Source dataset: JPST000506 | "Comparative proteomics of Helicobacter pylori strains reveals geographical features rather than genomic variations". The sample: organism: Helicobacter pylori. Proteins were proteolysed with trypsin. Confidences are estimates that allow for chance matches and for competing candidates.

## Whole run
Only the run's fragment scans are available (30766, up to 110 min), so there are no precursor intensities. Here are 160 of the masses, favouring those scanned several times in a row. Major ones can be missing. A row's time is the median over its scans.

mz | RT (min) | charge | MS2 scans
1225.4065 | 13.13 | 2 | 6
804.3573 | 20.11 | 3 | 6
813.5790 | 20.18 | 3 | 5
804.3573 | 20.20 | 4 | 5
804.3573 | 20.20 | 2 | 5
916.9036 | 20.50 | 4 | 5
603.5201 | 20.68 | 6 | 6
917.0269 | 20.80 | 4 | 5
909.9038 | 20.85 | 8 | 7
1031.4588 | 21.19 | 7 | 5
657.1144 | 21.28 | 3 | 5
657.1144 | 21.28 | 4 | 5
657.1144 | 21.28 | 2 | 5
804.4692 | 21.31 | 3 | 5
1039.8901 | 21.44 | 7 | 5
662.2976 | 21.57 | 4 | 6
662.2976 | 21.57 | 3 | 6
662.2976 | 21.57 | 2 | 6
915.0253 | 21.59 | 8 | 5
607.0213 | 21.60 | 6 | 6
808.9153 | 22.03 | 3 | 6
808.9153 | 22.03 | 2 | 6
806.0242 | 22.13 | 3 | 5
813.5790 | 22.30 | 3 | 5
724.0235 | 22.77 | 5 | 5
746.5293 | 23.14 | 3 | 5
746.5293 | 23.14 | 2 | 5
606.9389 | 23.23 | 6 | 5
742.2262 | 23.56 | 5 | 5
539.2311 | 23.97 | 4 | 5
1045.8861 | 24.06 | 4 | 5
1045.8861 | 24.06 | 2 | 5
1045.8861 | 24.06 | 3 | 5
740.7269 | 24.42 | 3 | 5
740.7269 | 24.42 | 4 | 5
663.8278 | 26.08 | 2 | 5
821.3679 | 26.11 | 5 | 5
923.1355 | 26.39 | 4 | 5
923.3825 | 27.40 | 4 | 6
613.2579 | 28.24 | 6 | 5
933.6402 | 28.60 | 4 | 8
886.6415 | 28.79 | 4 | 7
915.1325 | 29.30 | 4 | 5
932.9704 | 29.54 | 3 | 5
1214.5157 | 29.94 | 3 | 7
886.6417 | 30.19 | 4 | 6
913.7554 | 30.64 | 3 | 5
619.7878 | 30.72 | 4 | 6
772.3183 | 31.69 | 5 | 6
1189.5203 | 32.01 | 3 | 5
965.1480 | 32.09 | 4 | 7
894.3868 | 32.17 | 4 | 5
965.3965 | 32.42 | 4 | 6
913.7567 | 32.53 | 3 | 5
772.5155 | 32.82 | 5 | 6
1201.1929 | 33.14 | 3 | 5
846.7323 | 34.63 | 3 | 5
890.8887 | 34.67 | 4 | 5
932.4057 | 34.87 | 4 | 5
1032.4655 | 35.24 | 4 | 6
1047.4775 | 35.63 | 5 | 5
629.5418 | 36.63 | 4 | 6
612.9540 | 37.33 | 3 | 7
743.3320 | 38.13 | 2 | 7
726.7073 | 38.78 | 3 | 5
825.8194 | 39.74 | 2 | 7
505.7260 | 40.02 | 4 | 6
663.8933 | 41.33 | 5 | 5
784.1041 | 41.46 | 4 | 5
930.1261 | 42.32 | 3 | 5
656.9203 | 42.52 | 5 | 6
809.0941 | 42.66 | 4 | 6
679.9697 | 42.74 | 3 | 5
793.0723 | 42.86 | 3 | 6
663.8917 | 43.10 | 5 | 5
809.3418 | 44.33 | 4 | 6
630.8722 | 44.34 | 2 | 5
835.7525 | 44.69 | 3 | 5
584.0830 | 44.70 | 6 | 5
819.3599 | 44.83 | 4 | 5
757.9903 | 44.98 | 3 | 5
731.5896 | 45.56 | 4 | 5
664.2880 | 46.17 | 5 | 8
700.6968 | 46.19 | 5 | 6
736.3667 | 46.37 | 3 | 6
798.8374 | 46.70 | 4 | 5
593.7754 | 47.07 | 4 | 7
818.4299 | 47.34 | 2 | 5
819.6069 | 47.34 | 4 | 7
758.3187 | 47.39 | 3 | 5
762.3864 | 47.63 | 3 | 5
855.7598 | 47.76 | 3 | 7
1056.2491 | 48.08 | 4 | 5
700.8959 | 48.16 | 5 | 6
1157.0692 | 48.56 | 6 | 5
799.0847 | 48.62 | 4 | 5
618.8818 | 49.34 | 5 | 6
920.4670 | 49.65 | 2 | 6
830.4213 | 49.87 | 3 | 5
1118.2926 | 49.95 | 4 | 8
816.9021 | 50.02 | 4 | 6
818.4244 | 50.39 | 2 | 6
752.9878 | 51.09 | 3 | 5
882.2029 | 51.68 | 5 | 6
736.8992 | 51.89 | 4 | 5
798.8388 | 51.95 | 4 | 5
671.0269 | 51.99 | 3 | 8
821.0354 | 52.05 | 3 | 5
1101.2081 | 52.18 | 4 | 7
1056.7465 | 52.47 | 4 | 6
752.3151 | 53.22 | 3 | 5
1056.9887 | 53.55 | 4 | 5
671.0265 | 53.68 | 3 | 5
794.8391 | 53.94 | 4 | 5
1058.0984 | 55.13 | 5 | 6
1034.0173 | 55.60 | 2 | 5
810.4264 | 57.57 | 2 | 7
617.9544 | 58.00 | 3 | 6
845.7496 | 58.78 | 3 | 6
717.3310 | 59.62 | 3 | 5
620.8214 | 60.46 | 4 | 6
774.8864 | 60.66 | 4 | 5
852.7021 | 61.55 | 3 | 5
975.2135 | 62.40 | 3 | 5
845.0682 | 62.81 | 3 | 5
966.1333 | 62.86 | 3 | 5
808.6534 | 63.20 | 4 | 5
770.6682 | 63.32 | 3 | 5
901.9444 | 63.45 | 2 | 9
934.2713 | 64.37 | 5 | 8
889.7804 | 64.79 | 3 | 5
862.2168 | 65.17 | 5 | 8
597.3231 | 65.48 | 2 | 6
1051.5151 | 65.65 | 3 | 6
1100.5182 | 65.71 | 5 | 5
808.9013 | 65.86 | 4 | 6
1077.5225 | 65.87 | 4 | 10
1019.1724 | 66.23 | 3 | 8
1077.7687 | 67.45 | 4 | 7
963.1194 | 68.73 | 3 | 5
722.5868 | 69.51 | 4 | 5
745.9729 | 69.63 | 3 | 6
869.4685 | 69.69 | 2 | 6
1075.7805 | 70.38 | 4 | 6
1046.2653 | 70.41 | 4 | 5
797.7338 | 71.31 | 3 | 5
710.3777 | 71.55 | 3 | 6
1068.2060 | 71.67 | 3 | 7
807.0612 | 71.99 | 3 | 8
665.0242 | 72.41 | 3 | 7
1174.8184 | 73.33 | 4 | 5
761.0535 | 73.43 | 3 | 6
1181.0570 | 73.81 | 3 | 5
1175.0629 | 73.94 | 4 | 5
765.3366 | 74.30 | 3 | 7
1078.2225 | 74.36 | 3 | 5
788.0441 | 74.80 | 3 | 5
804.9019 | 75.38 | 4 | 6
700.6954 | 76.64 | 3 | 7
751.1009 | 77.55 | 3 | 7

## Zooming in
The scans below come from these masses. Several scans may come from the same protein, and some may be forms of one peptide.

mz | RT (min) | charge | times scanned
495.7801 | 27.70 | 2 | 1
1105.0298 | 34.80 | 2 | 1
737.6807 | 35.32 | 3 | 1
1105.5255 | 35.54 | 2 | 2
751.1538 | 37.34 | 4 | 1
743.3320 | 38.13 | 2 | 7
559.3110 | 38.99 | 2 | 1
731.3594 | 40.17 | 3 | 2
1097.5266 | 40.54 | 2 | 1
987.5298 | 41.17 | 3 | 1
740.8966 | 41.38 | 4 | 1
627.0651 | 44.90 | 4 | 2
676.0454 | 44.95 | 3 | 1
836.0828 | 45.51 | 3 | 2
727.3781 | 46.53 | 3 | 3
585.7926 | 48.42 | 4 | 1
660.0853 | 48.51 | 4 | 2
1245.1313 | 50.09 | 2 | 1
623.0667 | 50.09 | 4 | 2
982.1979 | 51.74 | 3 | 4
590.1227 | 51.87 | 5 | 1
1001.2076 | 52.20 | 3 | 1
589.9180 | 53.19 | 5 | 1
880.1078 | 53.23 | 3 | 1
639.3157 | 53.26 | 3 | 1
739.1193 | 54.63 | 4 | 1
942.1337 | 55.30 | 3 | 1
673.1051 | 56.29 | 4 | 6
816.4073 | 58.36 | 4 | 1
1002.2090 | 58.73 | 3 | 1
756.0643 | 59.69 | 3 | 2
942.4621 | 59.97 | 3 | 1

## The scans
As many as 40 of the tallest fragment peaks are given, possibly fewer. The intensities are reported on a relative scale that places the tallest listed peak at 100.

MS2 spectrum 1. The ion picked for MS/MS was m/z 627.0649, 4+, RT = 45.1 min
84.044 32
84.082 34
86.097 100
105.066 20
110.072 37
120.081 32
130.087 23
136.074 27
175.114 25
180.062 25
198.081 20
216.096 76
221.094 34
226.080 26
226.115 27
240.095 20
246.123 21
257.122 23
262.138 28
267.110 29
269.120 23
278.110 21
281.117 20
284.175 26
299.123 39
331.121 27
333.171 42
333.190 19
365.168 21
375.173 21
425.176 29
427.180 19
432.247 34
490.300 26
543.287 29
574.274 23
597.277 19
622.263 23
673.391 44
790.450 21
What each peak is:
mz,ion
84.044,Q-NH3 immonium
84.082,K-NH3 immonium
86.097,L/I immonium
130.087,y1-NH3
198.081,b2-H2O
216.096,b2
257.122,int GQA
262.138,y2
269.120,b3-H2O
331.121,int TND
333.171,y3
375.173,int GM[+15.9949]GI
432.247,y4
543.287,y5-NH3
574.274,b6
673.391,y6
Likeliest peptide: SQASSLGQAIANTNDGM[+15.9949]GIIQVADK, fairly confident, 90%
Source protein: Flagellin A (flaA, P0A0S1)

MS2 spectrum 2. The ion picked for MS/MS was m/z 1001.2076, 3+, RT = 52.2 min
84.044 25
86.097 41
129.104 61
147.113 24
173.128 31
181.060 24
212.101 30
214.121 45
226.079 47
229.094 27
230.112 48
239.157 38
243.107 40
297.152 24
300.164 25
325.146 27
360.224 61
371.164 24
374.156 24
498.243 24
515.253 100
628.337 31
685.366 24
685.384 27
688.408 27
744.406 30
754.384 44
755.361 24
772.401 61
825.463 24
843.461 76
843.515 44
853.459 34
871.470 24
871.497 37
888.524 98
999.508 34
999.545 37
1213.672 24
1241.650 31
What each peak is:
mz,ion
84.044,Q-NH3 immonium
86.097,L/I immonium
129.104,a1
147.113,y1
212.101,int TQ-H2O
214.121,int VN
229.094,int NN
230.112,int TQ
243.107,int QN
360.224,y3
371.164,int QNQ
374.156,int NQM
498.243,b4-NH3
515.253,b4
628.337,b5
685.366,b6
688.408,y6
744.406,a7
754.384,b7-H2O
755.361,b7-NH3
772.401,b7
843.461,a8
853.459,b8-H2O
871.470,b8
871.497,y8-NH3
888.524,y8
999.508,b9
1241.650,b11
Likeliest peptide: [+57.0215]-VRSDLGSVQNQMISTVNNISITQVNVK, tentative, 40%
Source protein: Flagellin A (flaA, P0A0S1), if the peptide is right

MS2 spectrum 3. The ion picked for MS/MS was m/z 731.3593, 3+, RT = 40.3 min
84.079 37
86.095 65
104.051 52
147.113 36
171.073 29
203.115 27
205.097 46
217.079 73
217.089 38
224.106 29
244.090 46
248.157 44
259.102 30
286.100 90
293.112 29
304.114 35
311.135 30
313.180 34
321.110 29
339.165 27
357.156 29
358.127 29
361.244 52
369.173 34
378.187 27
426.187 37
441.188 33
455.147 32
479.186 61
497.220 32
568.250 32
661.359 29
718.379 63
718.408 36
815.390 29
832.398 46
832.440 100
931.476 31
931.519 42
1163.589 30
What each peak is:
mz,ion
84.079,K-NH3 immonium
86.095,L/I immonium
104.051,M immonium
147.113,y1
217.079,b2
244.090,int QD
248.157,y2
259.102,int SNG
286.100,b3-H2O
304.114,b3
357.156,int NGGQ
361.244,y3
661.359,y6
718.379,y7
815.390,y8-NH3
832.398,y8
931.476,y9
1163.589,y11
Likeliest peptide: TDSVSNGPSALTMVNGGQDLTK, fairly confident, 90%
Source protein: Flagellin A (flaA, P0A0S1)

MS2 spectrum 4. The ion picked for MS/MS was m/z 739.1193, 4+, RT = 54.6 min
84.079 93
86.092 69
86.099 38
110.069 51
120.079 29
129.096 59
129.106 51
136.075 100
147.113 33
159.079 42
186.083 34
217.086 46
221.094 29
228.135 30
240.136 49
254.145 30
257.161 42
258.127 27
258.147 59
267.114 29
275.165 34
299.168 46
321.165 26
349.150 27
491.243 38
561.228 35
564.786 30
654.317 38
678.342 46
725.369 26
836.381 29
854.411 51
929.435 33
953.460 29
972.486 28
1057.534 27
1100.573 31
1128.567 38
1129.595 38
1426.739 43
What each peak is:
mz,ion
84.079,K-NH3 immonium
86.099,L/I immonium
129.106,y1-H2O
136.075,Y immonium
147.113,y1
159.079,int TG
217.086,int SE
228.135,int IN
257.161,y2-H2O
258.147,y2-NH3
275.165,y2
299.168,int AIN
491.243,y4
561.228,b5
564.786,b11++
654.317,y5
678.342,b13++
725.369,y6
836.381,y7-H2O
854.411,y7
953.460,y8
972.486,b19++
1057.534,b10
1100.573,a11
1128.567,b11
1426.739,b14
Likeliest peptide: KN[+0.9840]DSDGRLVAAINAVTSETGVEAYTDQK, leaning, 75%
Source protein: Flagellin A (flaA, P0A0S1), if the peptide is right

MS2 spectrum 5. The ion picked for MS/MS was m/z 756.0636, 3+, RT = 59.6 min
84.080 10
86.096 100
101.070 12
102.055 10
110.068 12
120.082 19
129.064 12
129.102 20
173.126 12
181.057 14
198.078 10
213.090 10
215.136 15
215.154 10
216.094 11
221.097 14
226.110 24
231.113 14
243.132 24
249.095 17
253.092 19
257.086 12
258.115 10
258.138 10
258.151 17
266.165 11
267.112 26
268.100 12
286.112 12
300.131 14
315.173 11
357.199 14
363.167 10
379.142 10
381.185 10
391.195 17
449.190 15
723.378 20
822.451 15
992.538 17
What each peak is:
mz,ion
84.080,K-NH3 immonium
86.096,L/I immonium
101.070,Q immonium
102.055,E immonium
120.082,F immonium
129.102,y1-H2O
258.138,y2-H2O
363.167,int SQF
391.195,y3
723.378,y6
822.451,y7
992.538,y9
Likeliest peptide: [-17.0265]-QALLESSQFSSLGLVGFKDEK, tentative, 60%
Source protein: Ribonuclease J (rnj, Q9ZJI6), if the peptide is right

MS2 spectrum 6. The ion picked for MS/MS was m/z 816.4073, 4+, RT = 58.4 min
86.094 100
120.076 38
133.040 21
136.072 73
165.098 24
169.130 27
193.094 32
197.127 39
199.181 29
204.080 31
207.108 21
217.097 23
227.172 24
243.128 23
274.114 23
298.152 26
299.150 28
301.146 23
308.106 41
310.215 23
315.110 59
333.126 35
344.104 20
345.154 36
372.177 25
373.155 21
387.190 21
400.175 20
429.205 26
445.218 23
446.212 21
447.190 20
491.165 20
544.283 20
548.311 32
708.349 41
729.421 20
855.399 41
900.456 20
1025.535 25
What each peak is:
mz,ion
86.094,L/I immonium
199.181,a2
227.172,b2
310.215,int PVL
333.126,int C[+57.0215]AT
446.212,int LC[+57.0215]AT
548.311,y5
708.349,y6
855.399,y7
900.456,b8-H2O
1025.535,y9
Likeliest peptide: ILC[+57.0215]ATYPVLNWKDENLGSYAVFC[+57.0215]NSLSK, tentative, 60%
Source protein: 2,3,4,5-tetrahydropyridine-2,6-carboxylate N-succinyltransferase (F7218_07465, A0A1Q2QF66), if the peptide is right

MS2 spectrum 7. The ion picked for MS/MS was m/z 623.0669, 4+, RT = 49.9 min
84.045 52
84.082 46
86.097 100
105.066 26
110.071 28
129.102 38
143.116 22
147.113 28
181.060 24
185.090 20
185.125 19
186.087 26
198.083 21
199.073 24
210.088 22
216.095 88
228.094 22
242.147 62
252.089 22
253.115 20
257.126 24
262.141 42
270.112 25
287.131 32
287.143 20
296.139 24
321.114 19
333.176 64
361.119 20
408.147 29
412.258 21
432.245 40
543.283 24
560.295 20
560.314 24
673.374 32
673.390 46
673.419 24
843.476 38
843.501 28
Relative to scan 1, the neutral mass is about 15.99 Da lighter. Shared peaks include scan 1's b2, y2, y3, y4 and y6.
What each peak is:
mz,ion
84.045,Q-NH3 immonium
84.082,K-NH3 immonium
86.097,L/I immonium
129.102,y1-H2O
147.113,y1
185.125,int AI
186.087,int GQ
198.083,b2-H2O
199.073,b2-NH3
216.095,b2
242.147,int IQ
257.126,int GQA
262.141,y2
270.112,b3-NH3
287.131,b3
333.176,y3
361.119,int DGMG
412.258,int GIIQ
432.245,y4
543.283,y5-NH3
560.295,y5
673.390,y6
843.501,y8
Likeliest peptide: SQASSLGQAIANTNDGMGIIQVADK, fairly confident, 90%
Source protein: Flagellin A (flaA, P0A0S1)

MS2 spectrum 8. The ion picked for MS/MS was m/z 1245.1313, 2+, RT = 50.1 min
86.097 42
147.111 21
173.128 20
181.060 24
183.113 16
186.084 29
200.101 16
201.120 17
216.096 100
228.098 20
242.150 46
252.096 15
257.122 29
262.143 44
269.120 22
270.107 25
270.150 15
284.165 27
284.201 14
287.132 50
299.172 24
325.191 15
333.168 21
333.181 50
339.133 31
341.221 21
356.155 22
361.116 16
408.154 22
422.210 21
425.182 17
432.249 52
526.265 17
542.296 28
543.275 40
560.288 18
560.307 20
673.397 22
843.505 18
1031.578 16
The same neutral mass as scan 7, in a different charge state and at about the same time. The peaks in common include scan 7's b3, y1, y2, y3, y4, y5, y6 and y8.
What each peak is:
mz,ion
86.097,L/I immonium
147.111,y1
200.101,int QA
216.096,b2
242.150,int IQ
257.122,int GQA
262.143,y2
269.120,b3-H2O
270.107,b3-NH3
284.201,int GII
287.132,b3
299.172,int LGQ
333.181,y3
341.221,int IQV
356.155,b4-H2O
361.116,int DGMG
432.249,y4
542.296,y5-H2O
543.275,y5-NH3
560.307,y5
673.397,y6
843.505,y8
1031.578,y10
Likeliest peptide: SQASSLGQAIANTNDGMGIIQVADK, fairly confident, 90%
Source protein: Flagellin A (flaA, P0A0S1)

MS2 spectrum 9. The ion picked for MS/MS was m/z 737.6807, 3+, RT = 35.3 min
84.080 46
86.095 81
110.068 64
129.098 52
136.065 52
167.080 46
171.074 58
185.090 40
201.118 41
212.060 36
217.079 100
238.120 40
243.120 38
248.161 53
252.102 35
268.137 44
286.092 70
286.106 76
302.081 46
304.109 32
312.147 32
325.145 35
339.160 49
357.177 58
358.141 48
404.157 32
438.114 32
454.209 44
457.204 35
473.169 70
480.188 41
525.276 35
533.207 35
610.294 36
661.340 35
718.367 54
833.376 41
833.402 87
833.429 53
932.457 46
What each peak is:
mz,ion
84.080,K-NH3 immonium
86.095,L/I immonium
129.098,y1-H2O
217.079,b2
248.161,y2
286.106,b3-H2O
304.109,b3
357.177,int QDL
661.340,y6
718.367,y7
833.402,y8
932.457,y9
Likeliest peptide: TDSTSNGPSALTM[+15.9949]VN[+0.9840]GGQDLTK, fairly confident, 90%
Source protein: a variant or close relative of Flagellin A (flaA, P0A0S1)

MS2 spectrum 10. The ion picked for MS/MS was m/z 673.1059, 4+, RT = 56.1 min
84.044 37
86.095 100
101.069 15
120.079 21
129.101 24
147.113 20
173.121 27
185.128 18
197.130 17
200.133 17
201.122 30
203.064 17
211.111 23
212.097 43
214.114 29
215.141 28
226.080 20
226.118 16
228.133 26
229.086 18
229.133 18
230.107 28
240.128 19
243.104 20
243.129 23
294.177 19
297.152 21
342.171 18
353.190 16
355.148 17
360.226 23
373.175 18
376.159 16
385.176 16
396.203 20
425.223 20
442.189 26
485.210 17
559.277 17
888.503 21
What each peak is:
mz,ion
84.044,Q-NH3 immonium
86.095,L/I immonium
101.069,Q immonium
129.101,y1-H2O
147.113,y1
203.064,b2
294.177,y5++
355.148,b4-H2O
360.226,y3
373.175,b4
442.189,b5-H2O
559.277,b6
888.503,y8
Likeliest peptide: SDLGSVQNQMISTVNNISITQVNVK, fairly confident, 90%
Source protein: Flagellin A (flaA, P0A0S1)

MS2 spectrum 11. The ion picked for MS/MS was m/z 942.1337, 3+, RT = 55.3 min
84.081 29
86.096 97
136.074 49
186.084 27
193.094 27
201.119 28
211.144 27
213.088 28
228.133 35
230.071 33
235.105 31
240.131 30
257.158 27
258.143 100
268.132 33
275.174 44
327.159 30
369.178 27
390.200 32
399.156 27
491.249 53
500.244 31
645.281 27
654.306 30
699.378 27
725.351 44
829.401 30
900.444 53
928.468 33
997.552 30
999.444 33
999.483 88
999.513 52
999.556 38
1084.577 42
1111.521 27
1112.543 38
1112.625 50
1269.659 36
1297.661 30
What each peak is:
mz,ion
84.081,K-NH3 immonium
86.096,L/I immonium
136.074,Y immonium
186.084,int NA
228.133,int IN
230.071,b2
235.105,int AY
257.158,y2-H2O
258.143,y2-NH3
275.174,y2
390.200,y3
491.249,y4
500.244,b10++
645.281,b6
654.306,y5
725.351,y6
900.444,a9
928.468,b9
999.483,b10
1084.577,a11
1111.521,y10
1112.543,b11
1269.659,a13
1297.661,b13
Likeliest peptide: NDSDGRLVAAINAVTSETGVEAYTDQK, fairly confident, 90%
Source protein: Flagellin A (flaA, P0A0S1)

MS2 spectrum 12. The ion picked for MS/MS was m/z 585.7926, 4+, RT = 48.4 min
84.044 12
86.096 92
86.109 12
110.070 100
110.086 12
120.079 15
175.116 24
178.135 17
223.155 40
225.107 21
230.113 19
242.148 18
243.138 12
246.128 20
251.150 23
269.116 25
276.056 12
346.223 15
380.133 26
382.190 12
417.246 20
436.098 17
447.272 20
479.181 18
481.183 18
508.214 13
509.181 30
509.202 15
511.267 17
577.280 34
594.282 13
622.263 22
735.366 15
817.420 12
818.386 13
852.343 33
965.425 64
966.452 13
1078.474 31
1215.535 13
What each peak is:
mz,ion
84.044,E-H2O immonium
86.096,L/I immonium
110.070,H immonium
175.116,y1
223.155,int HI-CO
242.148,b2
251.150,int HI
382.190,int MHI
417.246,y3
436.098,int C[+57.0215]DC[+57.0215]
511.267,int HILM[+15.9949]
577.280,y4
622.263,b5-NH3
735.366,b6-NH3
852.343,y6
965.425,y7
1078.474,y8
1215.535,y9
Likeliest peptide: IQEMHILM[+15.9949]IHILC[+57.0215]DC[+57.0215]IER, tentative, 50% or IQEM[+15.9949]HILMIHILC[+57.0215]DC[+57.0215]IER, tentative, 40%
The peaks do not settle the modification site.
Source protein: Phosphoheptose isomerase (gmhA, A0AAW8XFZ1)

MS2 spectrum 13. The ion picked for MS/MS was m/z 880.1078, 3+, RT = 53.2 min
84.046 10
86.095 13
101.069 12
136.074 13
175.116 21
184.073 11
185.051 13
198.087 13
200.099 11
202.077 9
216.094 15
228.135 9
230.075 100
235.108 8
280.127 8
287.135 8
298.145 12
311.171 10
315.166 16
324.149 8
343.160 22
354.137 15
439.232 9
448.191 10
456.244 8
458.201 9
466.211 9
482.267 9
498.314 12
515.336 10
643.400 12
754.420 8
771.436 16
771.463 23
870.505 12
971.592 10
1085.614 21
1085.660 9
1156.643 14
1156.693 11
What each peak is:
mz,ion
84.046,Q-NH3 immonium
86.095,L/I immonium
101.069,Q immonium
136.074,Y immonium
175.116,y1
198.087,int QS-H2O
200.099,int AQ
202.077,a2
216.094,int QS
228.135,int VQ
230.075,b2
235.108,int YA
287.135,int AQS
315.166,a3
343.160,b3
439.232,b4-NH3
456.244,b4
498.314,y4-NH3
515.336,y4
643.400,y5
754.420,y6-NH3
771.436,y6
870.505,y7
971.592,y8
1085.614,y9
1156.643,y10
Likeliest peptide: NN[+0.9840]ILAQSGSYAM[+15.9949]SQANTVQQNILR, tentative, 50% or N[+0.9840]NILAQSGSYAM[+15.9949]SQANTVQQNILR, doubtful, 35%
The peaks do not settle the modification site.
Source protein: Flagellin A (flaA, P0A0S1)

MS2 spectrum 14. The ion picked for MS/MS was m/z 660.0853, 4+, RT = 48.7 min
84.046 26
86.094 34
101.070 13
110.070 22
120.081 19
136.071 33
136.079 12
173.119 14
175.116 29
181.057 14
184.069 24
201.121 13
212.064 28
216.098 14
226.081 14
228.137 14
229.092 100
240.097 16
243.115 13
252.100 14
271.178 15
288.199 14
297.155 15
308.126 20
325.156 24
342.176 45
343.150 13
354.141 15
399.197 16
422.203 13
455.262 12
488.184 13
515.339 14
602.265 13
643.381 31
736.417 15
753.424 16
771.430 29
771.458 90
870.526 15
What each peak is:
mz,ion
84.046,Q-NH3 immonium
86.094,L/I immonium
101.070,Q immonium
175.116,y1
201.121,int TV
212.064,b2-NH3
216.098,int QS
228.137,int NI
229.092,b2
271.178,y2-NH3
288.199,y2
308.126,int GSY
325.156,b3-NH3
342.176,b3
455.262,b4
515.339,y4
643.381,y5
771.458,y6
870.526,y7
Likeliest peptide: NNILAQSGSYAM[+15.9949]SQANTVQQNILR, fairly confident, 90%
Source protein: Flagellin A (flaA, P0A0S1)

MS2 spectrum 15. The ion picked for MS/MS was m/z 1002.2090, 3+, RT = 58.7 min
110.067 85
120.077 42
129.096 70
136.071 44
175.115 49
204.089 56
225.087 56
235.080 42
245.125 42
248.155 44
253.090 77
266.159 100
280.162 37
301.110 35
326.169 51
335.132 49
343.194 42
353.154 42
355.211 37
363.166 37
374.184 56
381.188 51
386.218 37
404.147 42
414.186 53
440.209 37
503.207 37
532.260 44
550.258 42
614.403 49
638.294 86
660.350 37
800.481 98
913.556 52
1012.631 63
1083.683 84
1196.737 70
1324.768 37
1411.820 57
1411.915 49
What each peak is:
mz,ion
175.115,y1
280.162,b3-H2O
301.110,int GEN
326.169,int PLD
353.154,int HSQ
381.188,int DHK
532.260,b5-H2O
550.258,b5
614.403,y5
660.350,b6-H2O
800.481,y7
913.556,y8
1012.631,y9
1083.683,y10
1196.737,y11
1324.768,y12
1411.820,y13
Likeliest peptide: SPLDHKPFEEYLHSQIAVIGENILVR, fairly confident, 90%
Source protein: a variant or close relative of Elongation factor Ts (tsf, P55975)

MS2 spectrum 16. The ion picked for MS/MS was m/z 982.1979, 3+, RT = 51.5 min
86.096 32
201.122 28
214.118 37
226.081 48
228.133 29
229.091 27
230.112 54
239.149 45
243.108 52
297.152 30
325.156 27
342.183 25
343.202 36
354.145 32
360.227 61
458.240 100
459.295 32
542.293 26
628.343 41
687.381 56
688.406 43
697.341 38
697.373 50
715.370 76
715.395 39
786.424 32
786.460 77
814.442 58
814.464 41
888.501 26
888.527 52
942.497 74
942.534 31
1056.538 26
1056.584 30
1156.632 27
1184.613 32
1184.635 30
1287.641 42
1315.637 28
Compared with scan 10, this peptide measures about 255.18 Da heavier. Recurring here: scan 10's y3. Shifted by that mass: scan 10's b2 to 458.240 (b4 here), b4 to 628.343 (b6 here), b6 to 814.442 (b8 here).
What each peak is:
mz,ion
86.096,L/I immonium
201.122,int IS
214.118,int VN
228.133,int VQ
229.091,int NN
230.112,int TQ
239.149,b2-NH3
243.108,int QN
342.183,int VQN
343.202,b3
360.227,y3
458.240,b4
459.295,y4
628.343,b6
687.381,a7
688.406,y6
697.373,b7-H2O
715.370,b7
715.395,y13++
814.442,b8
888.527,y8
942.497,b9
1056.538,b10
1184.613,b11
1287.641,a12
1315.637,b12
Likeliest peptide: VRSDLGSVQNQMISTVNNISITQVNVK, confident, 99%
Source protein: Flagellin A (flaA, P0A0S1)

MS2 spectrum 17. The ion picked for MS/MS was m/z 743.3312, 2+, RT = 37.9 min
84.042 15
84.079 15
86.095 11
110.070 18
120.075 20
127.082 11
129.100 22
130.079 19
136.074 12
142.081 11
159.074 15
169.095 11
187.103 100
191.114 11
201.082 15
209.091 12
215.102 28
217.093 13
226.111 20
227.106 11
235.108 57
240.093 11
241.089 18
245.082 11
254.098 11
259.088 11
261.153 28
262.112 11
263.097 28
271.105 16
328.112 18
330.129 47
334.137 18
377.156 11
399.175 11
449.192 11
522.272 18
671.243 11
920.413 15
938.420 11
What each peak is:
mz,ion
84.042,E-H2O immonium
84.079,K-NH3 immonium
129.100,y1-H2O
215.102,b2
261.153,y2
330.129,b3
334.137,int DFA
522.272,y4
920.413,y8-H2O
938.420,y8
Likeliest peptide: DVDFAEESANFNK, fairly confident, 90%
Source protein: Flagellin A (flaA, P0A0S1)

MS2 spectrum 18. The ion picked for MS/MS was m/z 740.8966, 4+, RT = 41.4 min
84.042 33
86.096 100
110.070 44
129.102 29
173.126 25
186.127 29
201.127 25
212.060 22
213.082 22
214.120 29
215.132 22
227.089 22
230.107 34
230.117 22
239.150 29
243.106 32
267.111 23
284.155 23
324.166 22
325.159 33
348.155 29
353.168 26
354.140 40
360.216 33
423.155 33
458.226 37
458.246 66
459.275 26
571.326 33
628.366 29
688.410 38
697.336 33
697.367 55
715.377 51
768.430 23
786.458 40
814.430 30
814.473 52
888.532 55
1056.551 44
Relative to scan 16, this peptide measures about 15.99 Da heavier. The peaks in common include that scan's b7, b8, b10, y6 and y8.
What each peak is:
mz,ion
84.042,Q-NH3 immonium
86.096,L/I immonium
129.102,y1-H2O
173.126,int IS-CO
186.127,int VN-CO
201.127,int IS
214.120,int VN
230.117,int TQ
239.150,b2-NH3
243.106,int QN
348.155,int M[+15.9949]IS
360.216,y3
458.226,b4
459.275,y4
571.326,b5
628.366,b6
688.410,y6
697.367,b7-H2O
715.377,b7
786.458,a8
814.430,b8
888.532,y8
1056.551,b10
Likeliest peptide: VRSDLGSVQNQM[+15.9949]ISTVNNISITQVNVK, fairly confident, 90%
Source protein: Flagellin A (flaA, P0A0S1)

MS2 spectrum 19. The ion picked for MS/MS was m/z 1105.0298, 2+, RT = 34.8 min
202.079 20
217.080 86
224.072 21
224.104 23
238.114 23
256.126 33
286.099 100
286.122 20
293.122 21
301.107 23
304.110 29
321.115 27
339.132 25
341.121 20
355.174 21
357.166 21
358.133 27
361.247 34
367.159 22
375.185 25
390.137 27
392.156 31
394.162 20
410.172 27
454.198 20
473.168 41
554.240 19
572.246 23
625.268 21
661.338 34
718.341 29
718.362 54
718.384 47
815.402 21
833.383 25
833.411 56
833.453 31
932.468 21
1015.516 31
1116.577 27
Against scan 3, this peptide measures about 16.99 Da heavier. The peaks in common include that scan's b2, b3, y3 and y7.
What each peak is:
mz,ion
217.080,b2
238.114,int PSA-H2O
256.126,int PSA
286.099,b3-H2O
304.110,b3
358.133,int N[+0.9840]GGQ
361.247,y3
661.338,y6
718.384,y7
815.402,y8-H2O
833.411,y8
932.468,y9
1015.516,y10-CH4SO
Likeliest peptide: TDSVSNGPSALTM[+15.9949]VN[+0.9840]GGQDLTK, leaning, 80% or TDSVSDGPSALTM[+15.9949]VNGGQDLTK, doubtful, 10%
The evidence is split between these peptides.
Source protein: Flagellin A (flaA, P0A0S1), if the peptide is right

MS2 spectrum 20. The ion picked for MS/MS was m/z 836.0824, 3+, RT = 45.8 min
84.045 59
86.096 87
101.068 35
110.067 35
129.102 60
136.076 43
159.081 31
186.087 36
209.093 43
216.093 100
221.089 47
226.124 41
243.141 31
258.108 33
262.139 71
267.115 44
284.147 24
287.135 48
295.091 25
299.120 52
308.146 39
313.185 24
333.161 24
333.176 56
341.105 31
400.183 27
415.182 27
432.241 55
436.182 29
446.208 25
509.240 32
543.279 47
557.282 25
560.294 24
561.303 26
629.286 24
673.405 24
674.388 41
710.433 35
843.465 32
What each peak is:
mz,ion
84.045,Q-NH3 immonium
86.096,L/I immonium
101.068,Q immonium
129.102,y1-H2O
216.093,b2
262.139,y2
287.135,b3
313.185,int QAI
333.176,y3
432.241,y4
543.279,y5-NH3
560.294,y5
561.303,y5 isotope
673.405,y6
843.465,y8
Likeliest peptide: SQASSLGQAIANTNDGM[+15.9949]GIIQVADK with an M+1 precursor, tentative, 40% or SQASSLGQAIAN[+0.9840]TNDGM[+15.9949]GIIQVADK, doubtful, 25% or SQASSLGQAIANTN[+0.9840]DGM[+15.9949]GIIQVADK, doubtful, 20%
Source protein: Flagellin A (flaA, P0A0S1)

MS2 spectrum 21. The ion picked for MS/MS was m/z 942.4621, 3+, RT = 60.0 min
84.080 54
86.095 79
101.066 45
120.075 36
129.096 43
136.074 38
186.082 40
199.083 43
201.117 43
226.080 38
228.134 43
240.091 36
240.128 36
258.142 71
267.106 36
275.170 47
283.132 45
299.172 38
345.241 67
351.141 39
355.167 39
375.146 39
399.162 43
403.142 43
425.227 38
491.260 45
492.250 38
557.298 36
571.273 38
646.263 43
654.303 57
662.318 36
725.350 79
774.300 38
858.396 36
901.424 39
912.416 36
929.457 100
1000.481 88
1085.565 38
Compared with scan 11, this peptide measures about 0.99 Da heavier. The peaks in common include scan 11's y2, y4, y5 and y6. Shifted by that mass: that scan's b6 to 646.263, b9 to 929.457, b10 to 1000.481.
What each peak is:
mz,ion
84.080,K-NH3 immonium
86.095,L/I immonium
136.074,Y immonium
228.134,int IN
258.142,y2-NH3
275.170,y2
299.172,int AIN
491.260,y4
492.250,b10-NH3++
557.298,b11++
646.263,b6
654.303,y5
725.350,y6
858.396,b8
912.416,b9-NH3
929.457,b9
1000.481,b10
Likeliest peptide: N[+0.9840]DSDGRLVAAINAVTSETGVEAYTDQK, fairly confident, 85%
Source protein: Flagellin A (flaA, P0A0S1)

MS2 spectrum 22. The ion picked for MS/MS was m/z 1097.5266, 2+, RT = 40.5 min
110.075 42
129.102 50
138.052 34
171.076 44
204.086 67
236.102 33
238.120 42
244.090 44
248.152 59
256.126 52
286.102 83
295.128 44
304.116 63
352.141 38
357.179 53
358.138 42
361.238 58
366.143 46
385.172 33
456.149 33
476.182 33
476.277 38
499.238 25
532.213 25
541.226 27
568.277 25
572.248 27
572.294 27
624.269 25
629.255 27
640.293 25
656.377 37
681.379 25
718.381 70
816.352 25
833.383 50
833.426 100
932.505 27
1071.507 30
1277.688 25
What each peak is:
mz,ion
129.102,y1-H2O
238.120,int PSA-H2O
256.126,int PSA
286.102,b3-H2O
304.116,b3
357.179,int QDL
358.138,int GGQD
361.238,y3
476.277,y4
718.381,y7
Likeliest peptide: TDSTSNGPSALTMVNGGQDLTK, doubtful, 30% or TDSVSDGPSALTMVNGGQDLTK with an M+1 precursor, doubtful, 30%
The evidence is split between these peptides.
Source protein: a variant or close relative of Flagellin A (flaA, P0A0S1), if the peptide is right

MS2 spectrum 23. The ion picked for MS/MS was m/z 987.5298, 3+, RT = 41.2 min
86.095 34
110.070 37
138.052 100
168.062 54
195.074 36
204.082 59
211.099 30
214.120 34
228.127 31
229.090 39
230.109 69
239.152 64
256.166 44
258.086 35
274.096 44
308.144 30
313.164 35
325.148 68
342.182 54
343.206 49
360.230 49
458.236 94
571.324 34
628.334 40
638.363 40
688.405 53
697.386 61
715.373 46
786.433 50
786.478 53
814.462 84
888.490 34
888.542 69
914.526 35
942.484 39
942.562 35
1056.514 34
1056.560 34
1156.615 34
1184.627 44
Same neutral mass as scan 18, at another charge and at about the same time. Shared peaks include scan 18's b4, b5, b7, b10 and y6.
What each peak is:
mz,ion
86.095,L/I immonium
239.152,b2-NH3
342.182,int VQN
343.206,b3
360.230,y3
458.236,b4
571.324,b5
628.334,b6
688.405,y6
697.386,b7-H2O
715.373,b7
814.462,b8
888.490,y8
942.484,b9
1056.560,b10
1156.615,a11
1184.627,b11
Likeliest peptide: VRSDLGSVQNQM[+15.9949]ISTVNNISITQVNVK, fairly confident, 90%
Source protein: Flagellin A (flaA, P0A0S1)

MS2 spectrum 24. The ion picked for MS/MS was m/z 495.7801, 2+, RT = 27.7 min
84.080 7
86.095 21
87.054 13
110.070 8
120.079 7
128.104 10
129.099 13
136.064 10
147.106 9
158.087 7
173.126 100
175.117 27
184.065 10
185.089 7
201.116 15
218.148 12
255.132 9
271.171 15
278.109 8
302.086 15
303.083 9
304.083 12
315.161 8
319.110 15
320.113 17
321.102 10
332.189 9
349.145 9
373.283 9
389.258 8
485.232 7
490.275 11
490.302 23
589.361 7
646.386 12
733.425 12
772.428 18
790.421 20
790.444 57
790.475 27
What each peak is:
mz,ion
86.095,L/I immonium
158.087,y1-NH3
173.126,a2
175.117,y1
201.116,b2
271.171,y2-NH3
315.161,int LGSG
389.258,y3
490.302,y4
589.361,y5
646.386,y6
733.425,y7
772.428,y8-H2O
790.444,y8
Likeliest peptide: SLGSGVTTLR, confident, 99%
Source protein: Flagellin A (flaA, P0A0S1)

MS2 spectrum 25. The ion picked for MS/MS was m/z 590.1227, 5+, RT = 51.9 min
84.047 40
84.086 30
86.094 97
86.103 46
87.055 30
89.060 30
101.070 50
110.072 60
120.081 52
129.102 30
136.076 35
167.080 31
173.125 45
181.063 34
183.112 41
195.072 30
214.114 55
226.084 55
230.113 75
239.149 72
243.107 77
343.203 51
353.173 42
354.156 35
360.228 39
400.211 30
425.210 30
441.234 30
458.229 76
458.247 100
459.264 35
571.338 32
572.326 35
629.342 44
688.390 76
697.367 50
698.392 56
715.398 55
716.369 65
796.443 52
What each peak is:
mz,ion
84.047,Q-NH3 immonium
86.094,L/I immonium
87.055,N immonium
101.070,Q immonium
120.081,b2-NH3++
129.102,y1-H2O
239.149,b2-NH3
343.203,b3
360.228,y3
458.229,b4
571.338,b5
688.390,y6
697.367,b7-H2O
715.398,b7
796.443,b8-H2O
Likeliest peptide: VRSDLGSVQNQMISTVNNISITQVNVK with an M+2 precursor, tentative, 50%
Source protein: Flagellin A (flaA, P0A0S1), if the peptide is right

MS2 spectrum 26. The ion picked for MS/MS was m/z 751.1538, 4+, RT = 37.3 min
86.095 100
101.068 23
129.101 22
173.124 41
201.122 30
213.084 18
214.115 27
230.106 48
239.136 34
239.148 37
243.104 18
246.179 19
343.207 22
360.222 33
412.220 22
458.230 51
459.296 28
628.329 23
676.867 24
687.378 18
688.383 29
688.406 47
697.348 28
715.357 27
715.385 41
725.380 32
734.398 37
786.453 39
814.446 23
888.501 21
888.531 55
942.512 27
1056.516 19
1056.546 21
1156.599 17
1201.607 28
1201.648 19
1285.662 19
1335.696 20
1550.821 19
What each peak is: nothing assigned
Likeliest peptide: unidentified

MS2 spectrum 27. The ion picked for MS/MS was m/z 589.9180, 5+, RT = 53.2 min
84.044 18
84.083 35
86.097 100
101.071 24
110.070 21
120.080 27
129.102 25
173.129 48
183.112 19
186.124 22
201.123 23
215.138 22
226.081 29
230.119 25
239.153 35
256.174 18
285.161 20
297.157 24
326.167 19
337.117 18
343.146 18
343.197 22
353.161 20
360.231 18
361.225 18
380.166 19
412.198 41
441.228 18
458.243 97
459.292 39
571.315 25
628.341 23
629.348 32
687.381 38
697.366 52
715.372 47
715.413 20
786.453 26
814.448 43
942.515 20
What each peak is:
mz,ion
84.044,Q-NH3 immonium
84.083,K-NH3 immonium
86.097,L/I immonium
101.071,Q immonium
120.080,b2-NH3++
129.102,y1-H2O
173.129,int IS-CO
183.112,int IS-H2O
201.123,int IS
215.138,int IT
239.153,b2-NH3
256.174,b2
343.197,b3
360.231,y3
458.243,b4
459.292,y4
571.315,b5
628.341,b6
629.348,b6 isotope
687.381,a7
697.366,b7-H2O
715.372,b7
715.413,y13++
786.453,a8
814.448,b8
942.515,b9
Likeliest peptide: VRSDLGSVQNQMISTVNNISITQVNVK with an M+1 precursor, tentative, 40% or VRSDLGSVQNQMISTVNN[+0.9840]ISITQVNVK, doubtful, 15% or VRSDLGSVQNQMISTVN[+0.9840]NISITQVNVK, doubtful, 15% or VRSDLGSVQN[+0.9840]QMISTVNNISITQVNVK, doubtful, 10%
Source protein: Flagellin A (flaA, P0A0S1), if the peptide is right

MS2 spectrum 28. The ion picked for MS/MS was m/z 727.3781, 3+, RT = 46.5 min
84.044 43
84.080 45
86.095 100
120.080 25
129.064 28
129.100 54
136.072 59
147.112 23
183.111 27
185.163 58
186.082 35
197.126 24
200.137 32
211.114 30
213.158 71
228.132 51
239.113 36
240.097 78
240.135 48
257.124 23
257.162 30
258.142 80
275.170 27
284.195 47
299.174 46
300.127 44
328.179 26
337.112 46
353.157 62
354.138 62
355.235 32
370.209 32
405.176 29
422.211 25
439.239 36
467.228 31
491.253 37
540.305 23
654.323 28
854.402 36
Against scan 11, the neutral mass is about 644.27 Da lighter. Recurring here: that scan's y2 and y4. Moved by the same mass: that scan's b9 to 284.195 (b3 here).
What each peak is:
mz,ion
84.044,E-H2O immonium
84.080,K-NH3 immonium
86.095,L/I immonium
129.100,y1-H2O
147.112,y1
185.163,a2
213.158,b2
257.162,y2-H2O
258.142,y2-NH3
275.170,y2
284.195,b3
299.174,int AIN
355.235,b4
370.209,int AAIN
491.253,y4
654.323,y5
854.402,y7
Likeliest peptide: LVAAINAVTSETGVEAYTDQK, fairly confident, 90%
Source protein: Flagellin A (flaA, P0A0S1)

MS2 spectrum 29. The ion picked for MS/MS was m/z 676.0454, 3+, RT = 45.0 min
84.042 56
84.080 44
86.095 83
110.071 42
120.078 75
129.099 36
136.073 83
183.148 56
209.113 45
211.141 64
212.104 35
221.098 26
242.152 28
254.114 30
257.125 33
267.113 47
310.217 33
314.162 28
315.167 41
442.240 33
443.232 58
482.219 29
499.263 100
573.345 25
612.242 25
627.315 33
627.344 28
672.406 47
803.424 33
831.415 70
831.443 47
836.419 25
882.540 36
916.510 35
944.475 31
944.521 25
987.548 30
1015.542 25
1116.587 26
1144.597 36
What each peak is:
mz,ion
84.042,E-H2O immonium
84.080,K-NH3 immonium
86.095,L/I immonium
120.078,F immonium
129.099,y1-H2O
183.148,int PI-CO
211.141,int PI
242.152,int IQ
257.125,int QQ
310.217,int PIV
314.162,b5++
315.167,y3-NH3
442.240,y4-H2O
443.232,y4-NH3
482.219,b4-NH3
499.263,b4
573.345,y5
627.315,b5
672.406,y6
803.424,a7
831.415,b7
882.540,y8
916.510,a8
944.475,b8
987.548,a9
1015.542,b9
1116.587,a10
1144.597,b10
Likeliest peptide: NRLDQFGLAEPIVIQQGK, fairly confident, 90%
Source protein: a variant or close relative of Protein translocase subunit SecD (secD, O26074)

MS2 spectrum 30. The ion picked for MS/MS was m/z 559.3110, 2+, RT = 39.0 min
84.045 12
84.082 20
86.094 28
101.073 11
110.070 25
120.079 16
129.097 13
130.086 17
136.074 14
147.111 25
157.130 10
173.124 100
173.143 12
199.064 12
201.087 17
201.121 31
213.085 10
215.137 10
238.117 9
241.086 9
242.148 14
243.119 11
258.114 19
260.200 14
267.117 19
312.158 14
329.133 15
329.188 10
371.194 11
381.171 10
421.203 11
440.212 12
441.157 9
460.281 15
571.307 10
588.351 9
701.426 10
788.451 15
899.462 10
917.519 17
What each peak is:
mz,ion
84.045,E-H2O immonium
84.082,K-NH3 immonium
86.094,L/I immonium
101.073,Q immonium
130.086,y1-NH3
147.111,y1
173.124,a2
201.087,int EA
201.121,b2
242.148,int LQ
258.114,int QE
260.200,y2
312.158,b3-H2O
329.188,int SLQ
371.194,int LQE
460.281,y4
571.307,y5-NH3
588.351,y5
701.426,y6
788.451,y7
899.462,y8-H2O
917.519,y8
Likeliest peptide: SLESLQEALK, confident, 99%
Source protein: Phosphoheptose isomerase (gmhA, A0AAW8XFZ1)

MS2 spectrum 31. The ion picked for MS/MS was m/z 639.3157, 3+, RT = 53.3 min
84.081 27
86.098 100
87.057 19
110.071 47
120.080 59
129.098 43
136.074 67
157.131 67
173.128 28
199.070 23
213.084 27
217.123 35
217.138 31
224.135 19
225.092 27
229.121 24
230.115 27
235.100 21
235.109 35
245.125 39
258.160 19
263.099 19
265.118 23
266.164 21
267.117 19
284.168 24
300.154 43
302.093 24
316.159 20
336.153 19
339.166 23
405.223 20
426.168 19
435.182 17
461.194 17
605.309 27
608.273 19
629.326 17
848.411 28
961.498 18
What each peak is:
mz,ion
84.081,K-NH3 immonium
86.098,L/I immonium
87.057,N immonium
110.071,H immonium
120.080,F immonium
136.074,Y immonium
157.131,a2
266.164,y2-H2O
284.168,y2
300.154,b3
426.168,int DFY
605.309,y5
848.411,y7
961.498,y8
Likeliest peptide: ALDFYTPFLNEAYSHK, fairly confident, 90%
Source protein: a variant or close relative of 2,3,4,5-tetrahydropyridine-2,6-carboxylate N-succinyltransferase (F7218_07465, A0A1Q2QF66)

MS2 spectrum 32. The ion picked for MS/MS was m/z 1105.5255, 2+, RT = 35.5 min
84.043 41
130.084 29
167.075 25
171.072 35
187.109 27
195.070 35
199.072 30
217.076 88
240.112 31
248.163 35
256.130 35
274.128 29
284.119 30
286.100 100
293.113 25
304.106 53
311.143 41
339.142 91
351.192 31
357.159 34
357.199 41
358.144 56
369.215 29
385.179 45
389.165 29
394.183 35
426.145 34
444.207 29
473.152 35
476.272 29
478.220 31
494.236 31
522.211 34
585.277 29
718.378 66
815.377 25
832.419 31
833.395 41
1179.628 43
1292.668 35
What each peak is:
mz,ion
84.043,Q-NH3 immonium
130.084,y1-NH3
199.072,b2-H2O
217.076,b2
248.163,y2
256.130,int PSA
286.100,b3-H2O
304.106,b3
357.159,int NGGQ
369.215,int PSAL
476.272,y4
718.378,y7
815.377,y8-NH3
832.419,y8
1292.668,y12
Likeliest peptide: TDSTSNGPSALTM[+15.9949]VNGGQDLTK, tentative, 45% or TDSVSDGPSALTM[+15.9949]VNGGQDLTK with an M+1 precursor, tentative, 45%
The evidence is split between these peptides.
Source protein: a variant or close relative of Flagellin A (flaA, P0A0S1), if the peptide is right

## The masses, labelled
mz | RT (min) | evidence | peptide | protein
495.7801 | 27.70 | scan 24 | SLGSGVTTLR | flaA
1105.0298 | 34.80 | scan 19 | TDSVSNGPSALTM[+15.9949]VN[+0.9840]GGQDLTK (uncertain) | flaA, if the peptide is right
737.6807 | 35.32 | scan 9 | TDSTSNGPSALTM[+15.9949]VN[+0.9840]GGQDLTK | a variant or close relative of flaA
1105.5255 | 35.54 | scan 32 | TDSTSNGPSALTM[+15.9949]VNGGQDLTK (only a guess) | a variant or close relative of flaA, if the peptide is right
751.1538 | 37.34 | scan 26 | not assigned | -
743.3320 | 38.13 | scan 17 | DVDFAEESANFNK | flaA
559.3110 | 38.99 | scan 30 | SLESLQEALK | gmhA
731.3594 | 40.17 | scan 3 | TDSVSNGPSALTMVNGGQDLTK | flaA
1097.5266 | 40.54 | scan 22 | TDSTSNGPSALTMVNGGQDLTK (only a guess) | a variant or close relative of flaA, if the peptide is right
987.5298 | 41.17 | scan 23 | VRSDLGSVQNQM[+15.9949]ISTVNNISITQVNVK | flaA
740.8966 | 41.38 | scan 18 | VRSDLGSVQNQM[+15.9949]ISTVNNISITQVNVK | flaA
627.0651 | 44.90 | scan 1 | SQASSLGQAIANTNDGM[+15.9949]GIIQVADK | flaA
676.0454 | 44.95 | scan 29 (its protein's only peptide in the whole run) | NRLDQFGLAEPIVIQQGK | a variant or close relative of secD (rests on one peptide)
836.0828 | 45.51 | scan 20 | SQASSLGQAIANTNDGM[+15.9949]GIIQVADK with an M+1 precursor (modification uncertain) | flaA
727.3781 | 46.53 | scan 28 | LVAAINAVTSETGVEAYTDQK | flaA
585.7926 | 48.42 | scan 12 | IQEMHILM[+15.9949]IHILC[+57.0215]DC[+57.0215]IER (site uncertain) | gmhA
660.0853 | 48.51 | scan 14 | NNILAQSGSYAM[+15.9949]SQANTVQQNILR | flaA
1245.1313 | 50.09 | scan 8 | SQASSLGQAIANTNDGMGIIQVADK | flaA
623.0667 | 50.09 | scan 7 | SQASSLGQAIANTNDGMGIIQVADK | flaA
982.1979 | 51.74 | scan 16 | VRSDLGSVQNQMISTVNNISITQVNVK | flaA
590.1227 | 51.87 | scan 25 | VRSDLGSVQNQMISTVNNISITQVNVK with an M+2 precursor (uncertain) | flaA, if the peptide is right
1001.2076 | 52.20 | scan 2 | [+57.0215]-VRSDLGSVQNQMISTVNNISITQVNVK (only a guess) | flaA, if the peptide is right
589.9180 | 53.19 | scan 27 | VRSDLGSVQNQMISTVNNISITQVNVK with an M+1 precursor (only a guess) | flaA, if the peptide is right
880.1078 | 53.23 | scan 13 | NN[+0.9840]ILAQSGSYAM[+15.9949]SQANTVQQNILR (site uncertain) | flaA
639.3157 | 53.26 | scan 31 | ALDFYTPFLNEAYSHK | a variant or close relative of 2,3,4,5-tetrahydropyridine-2,6-carboxylate N-succinyltransferase (A0A1Q2QF66)
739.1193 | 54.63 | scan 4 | KN[+0.9840]DSDGRLVAAINAVTSETGVEAYTDQK (uncertain) | flaA, if the peptide is right
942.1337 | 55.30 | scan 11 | NDSDGRLVAAINAVTSETGVEAYTDQK | flaA
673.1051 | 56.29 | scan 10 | SDLGSVQNQMISTVNNISITQVNVK | flaA
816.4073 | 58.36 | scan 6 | ILC[+57.0215]ATYPVLNWKDENLGSYAVFC[+57.0215]NSLSK (uncertain) | 2,3,4,5-tetrahydropyridine-2,6-carboxylate N-succinyltransferase (A0A1Q2QF66), if the peptide is right
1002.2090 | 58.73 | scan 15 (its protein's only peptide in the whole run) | SPLDHKPFEEYLHSQIAVIGENILVR | a variant or close relative of tsf (rests on one peptide)
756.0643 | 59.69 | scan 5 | [-17.0265]-QALLESSQFSSLGLVGFKDEK (uncertain) | rnj, if the peptide is right
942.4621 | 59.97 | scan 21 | N[+0.9840]DSDGRLVAAINAVTSETGVEAYTDQK | flaA

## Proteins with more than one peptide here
- Scans 1, 3, 7, 8, 9, 10, 11, 13, 14, 16, 17, 18, 20, 21, 23, 24 and 28: 10 peptides of Flagellin A (flaA, P0A0S1) or of its close relatives. Scans 2, 4, 19, 22, 25, 27 and 32 may belong here too.
- Scans 12 and 30: 2 peptides of Phosphoheptose isomerase (gmhA, A0AAW8XFZ1). These scans cover residues 20-29 and 169-186 of its 192 residues.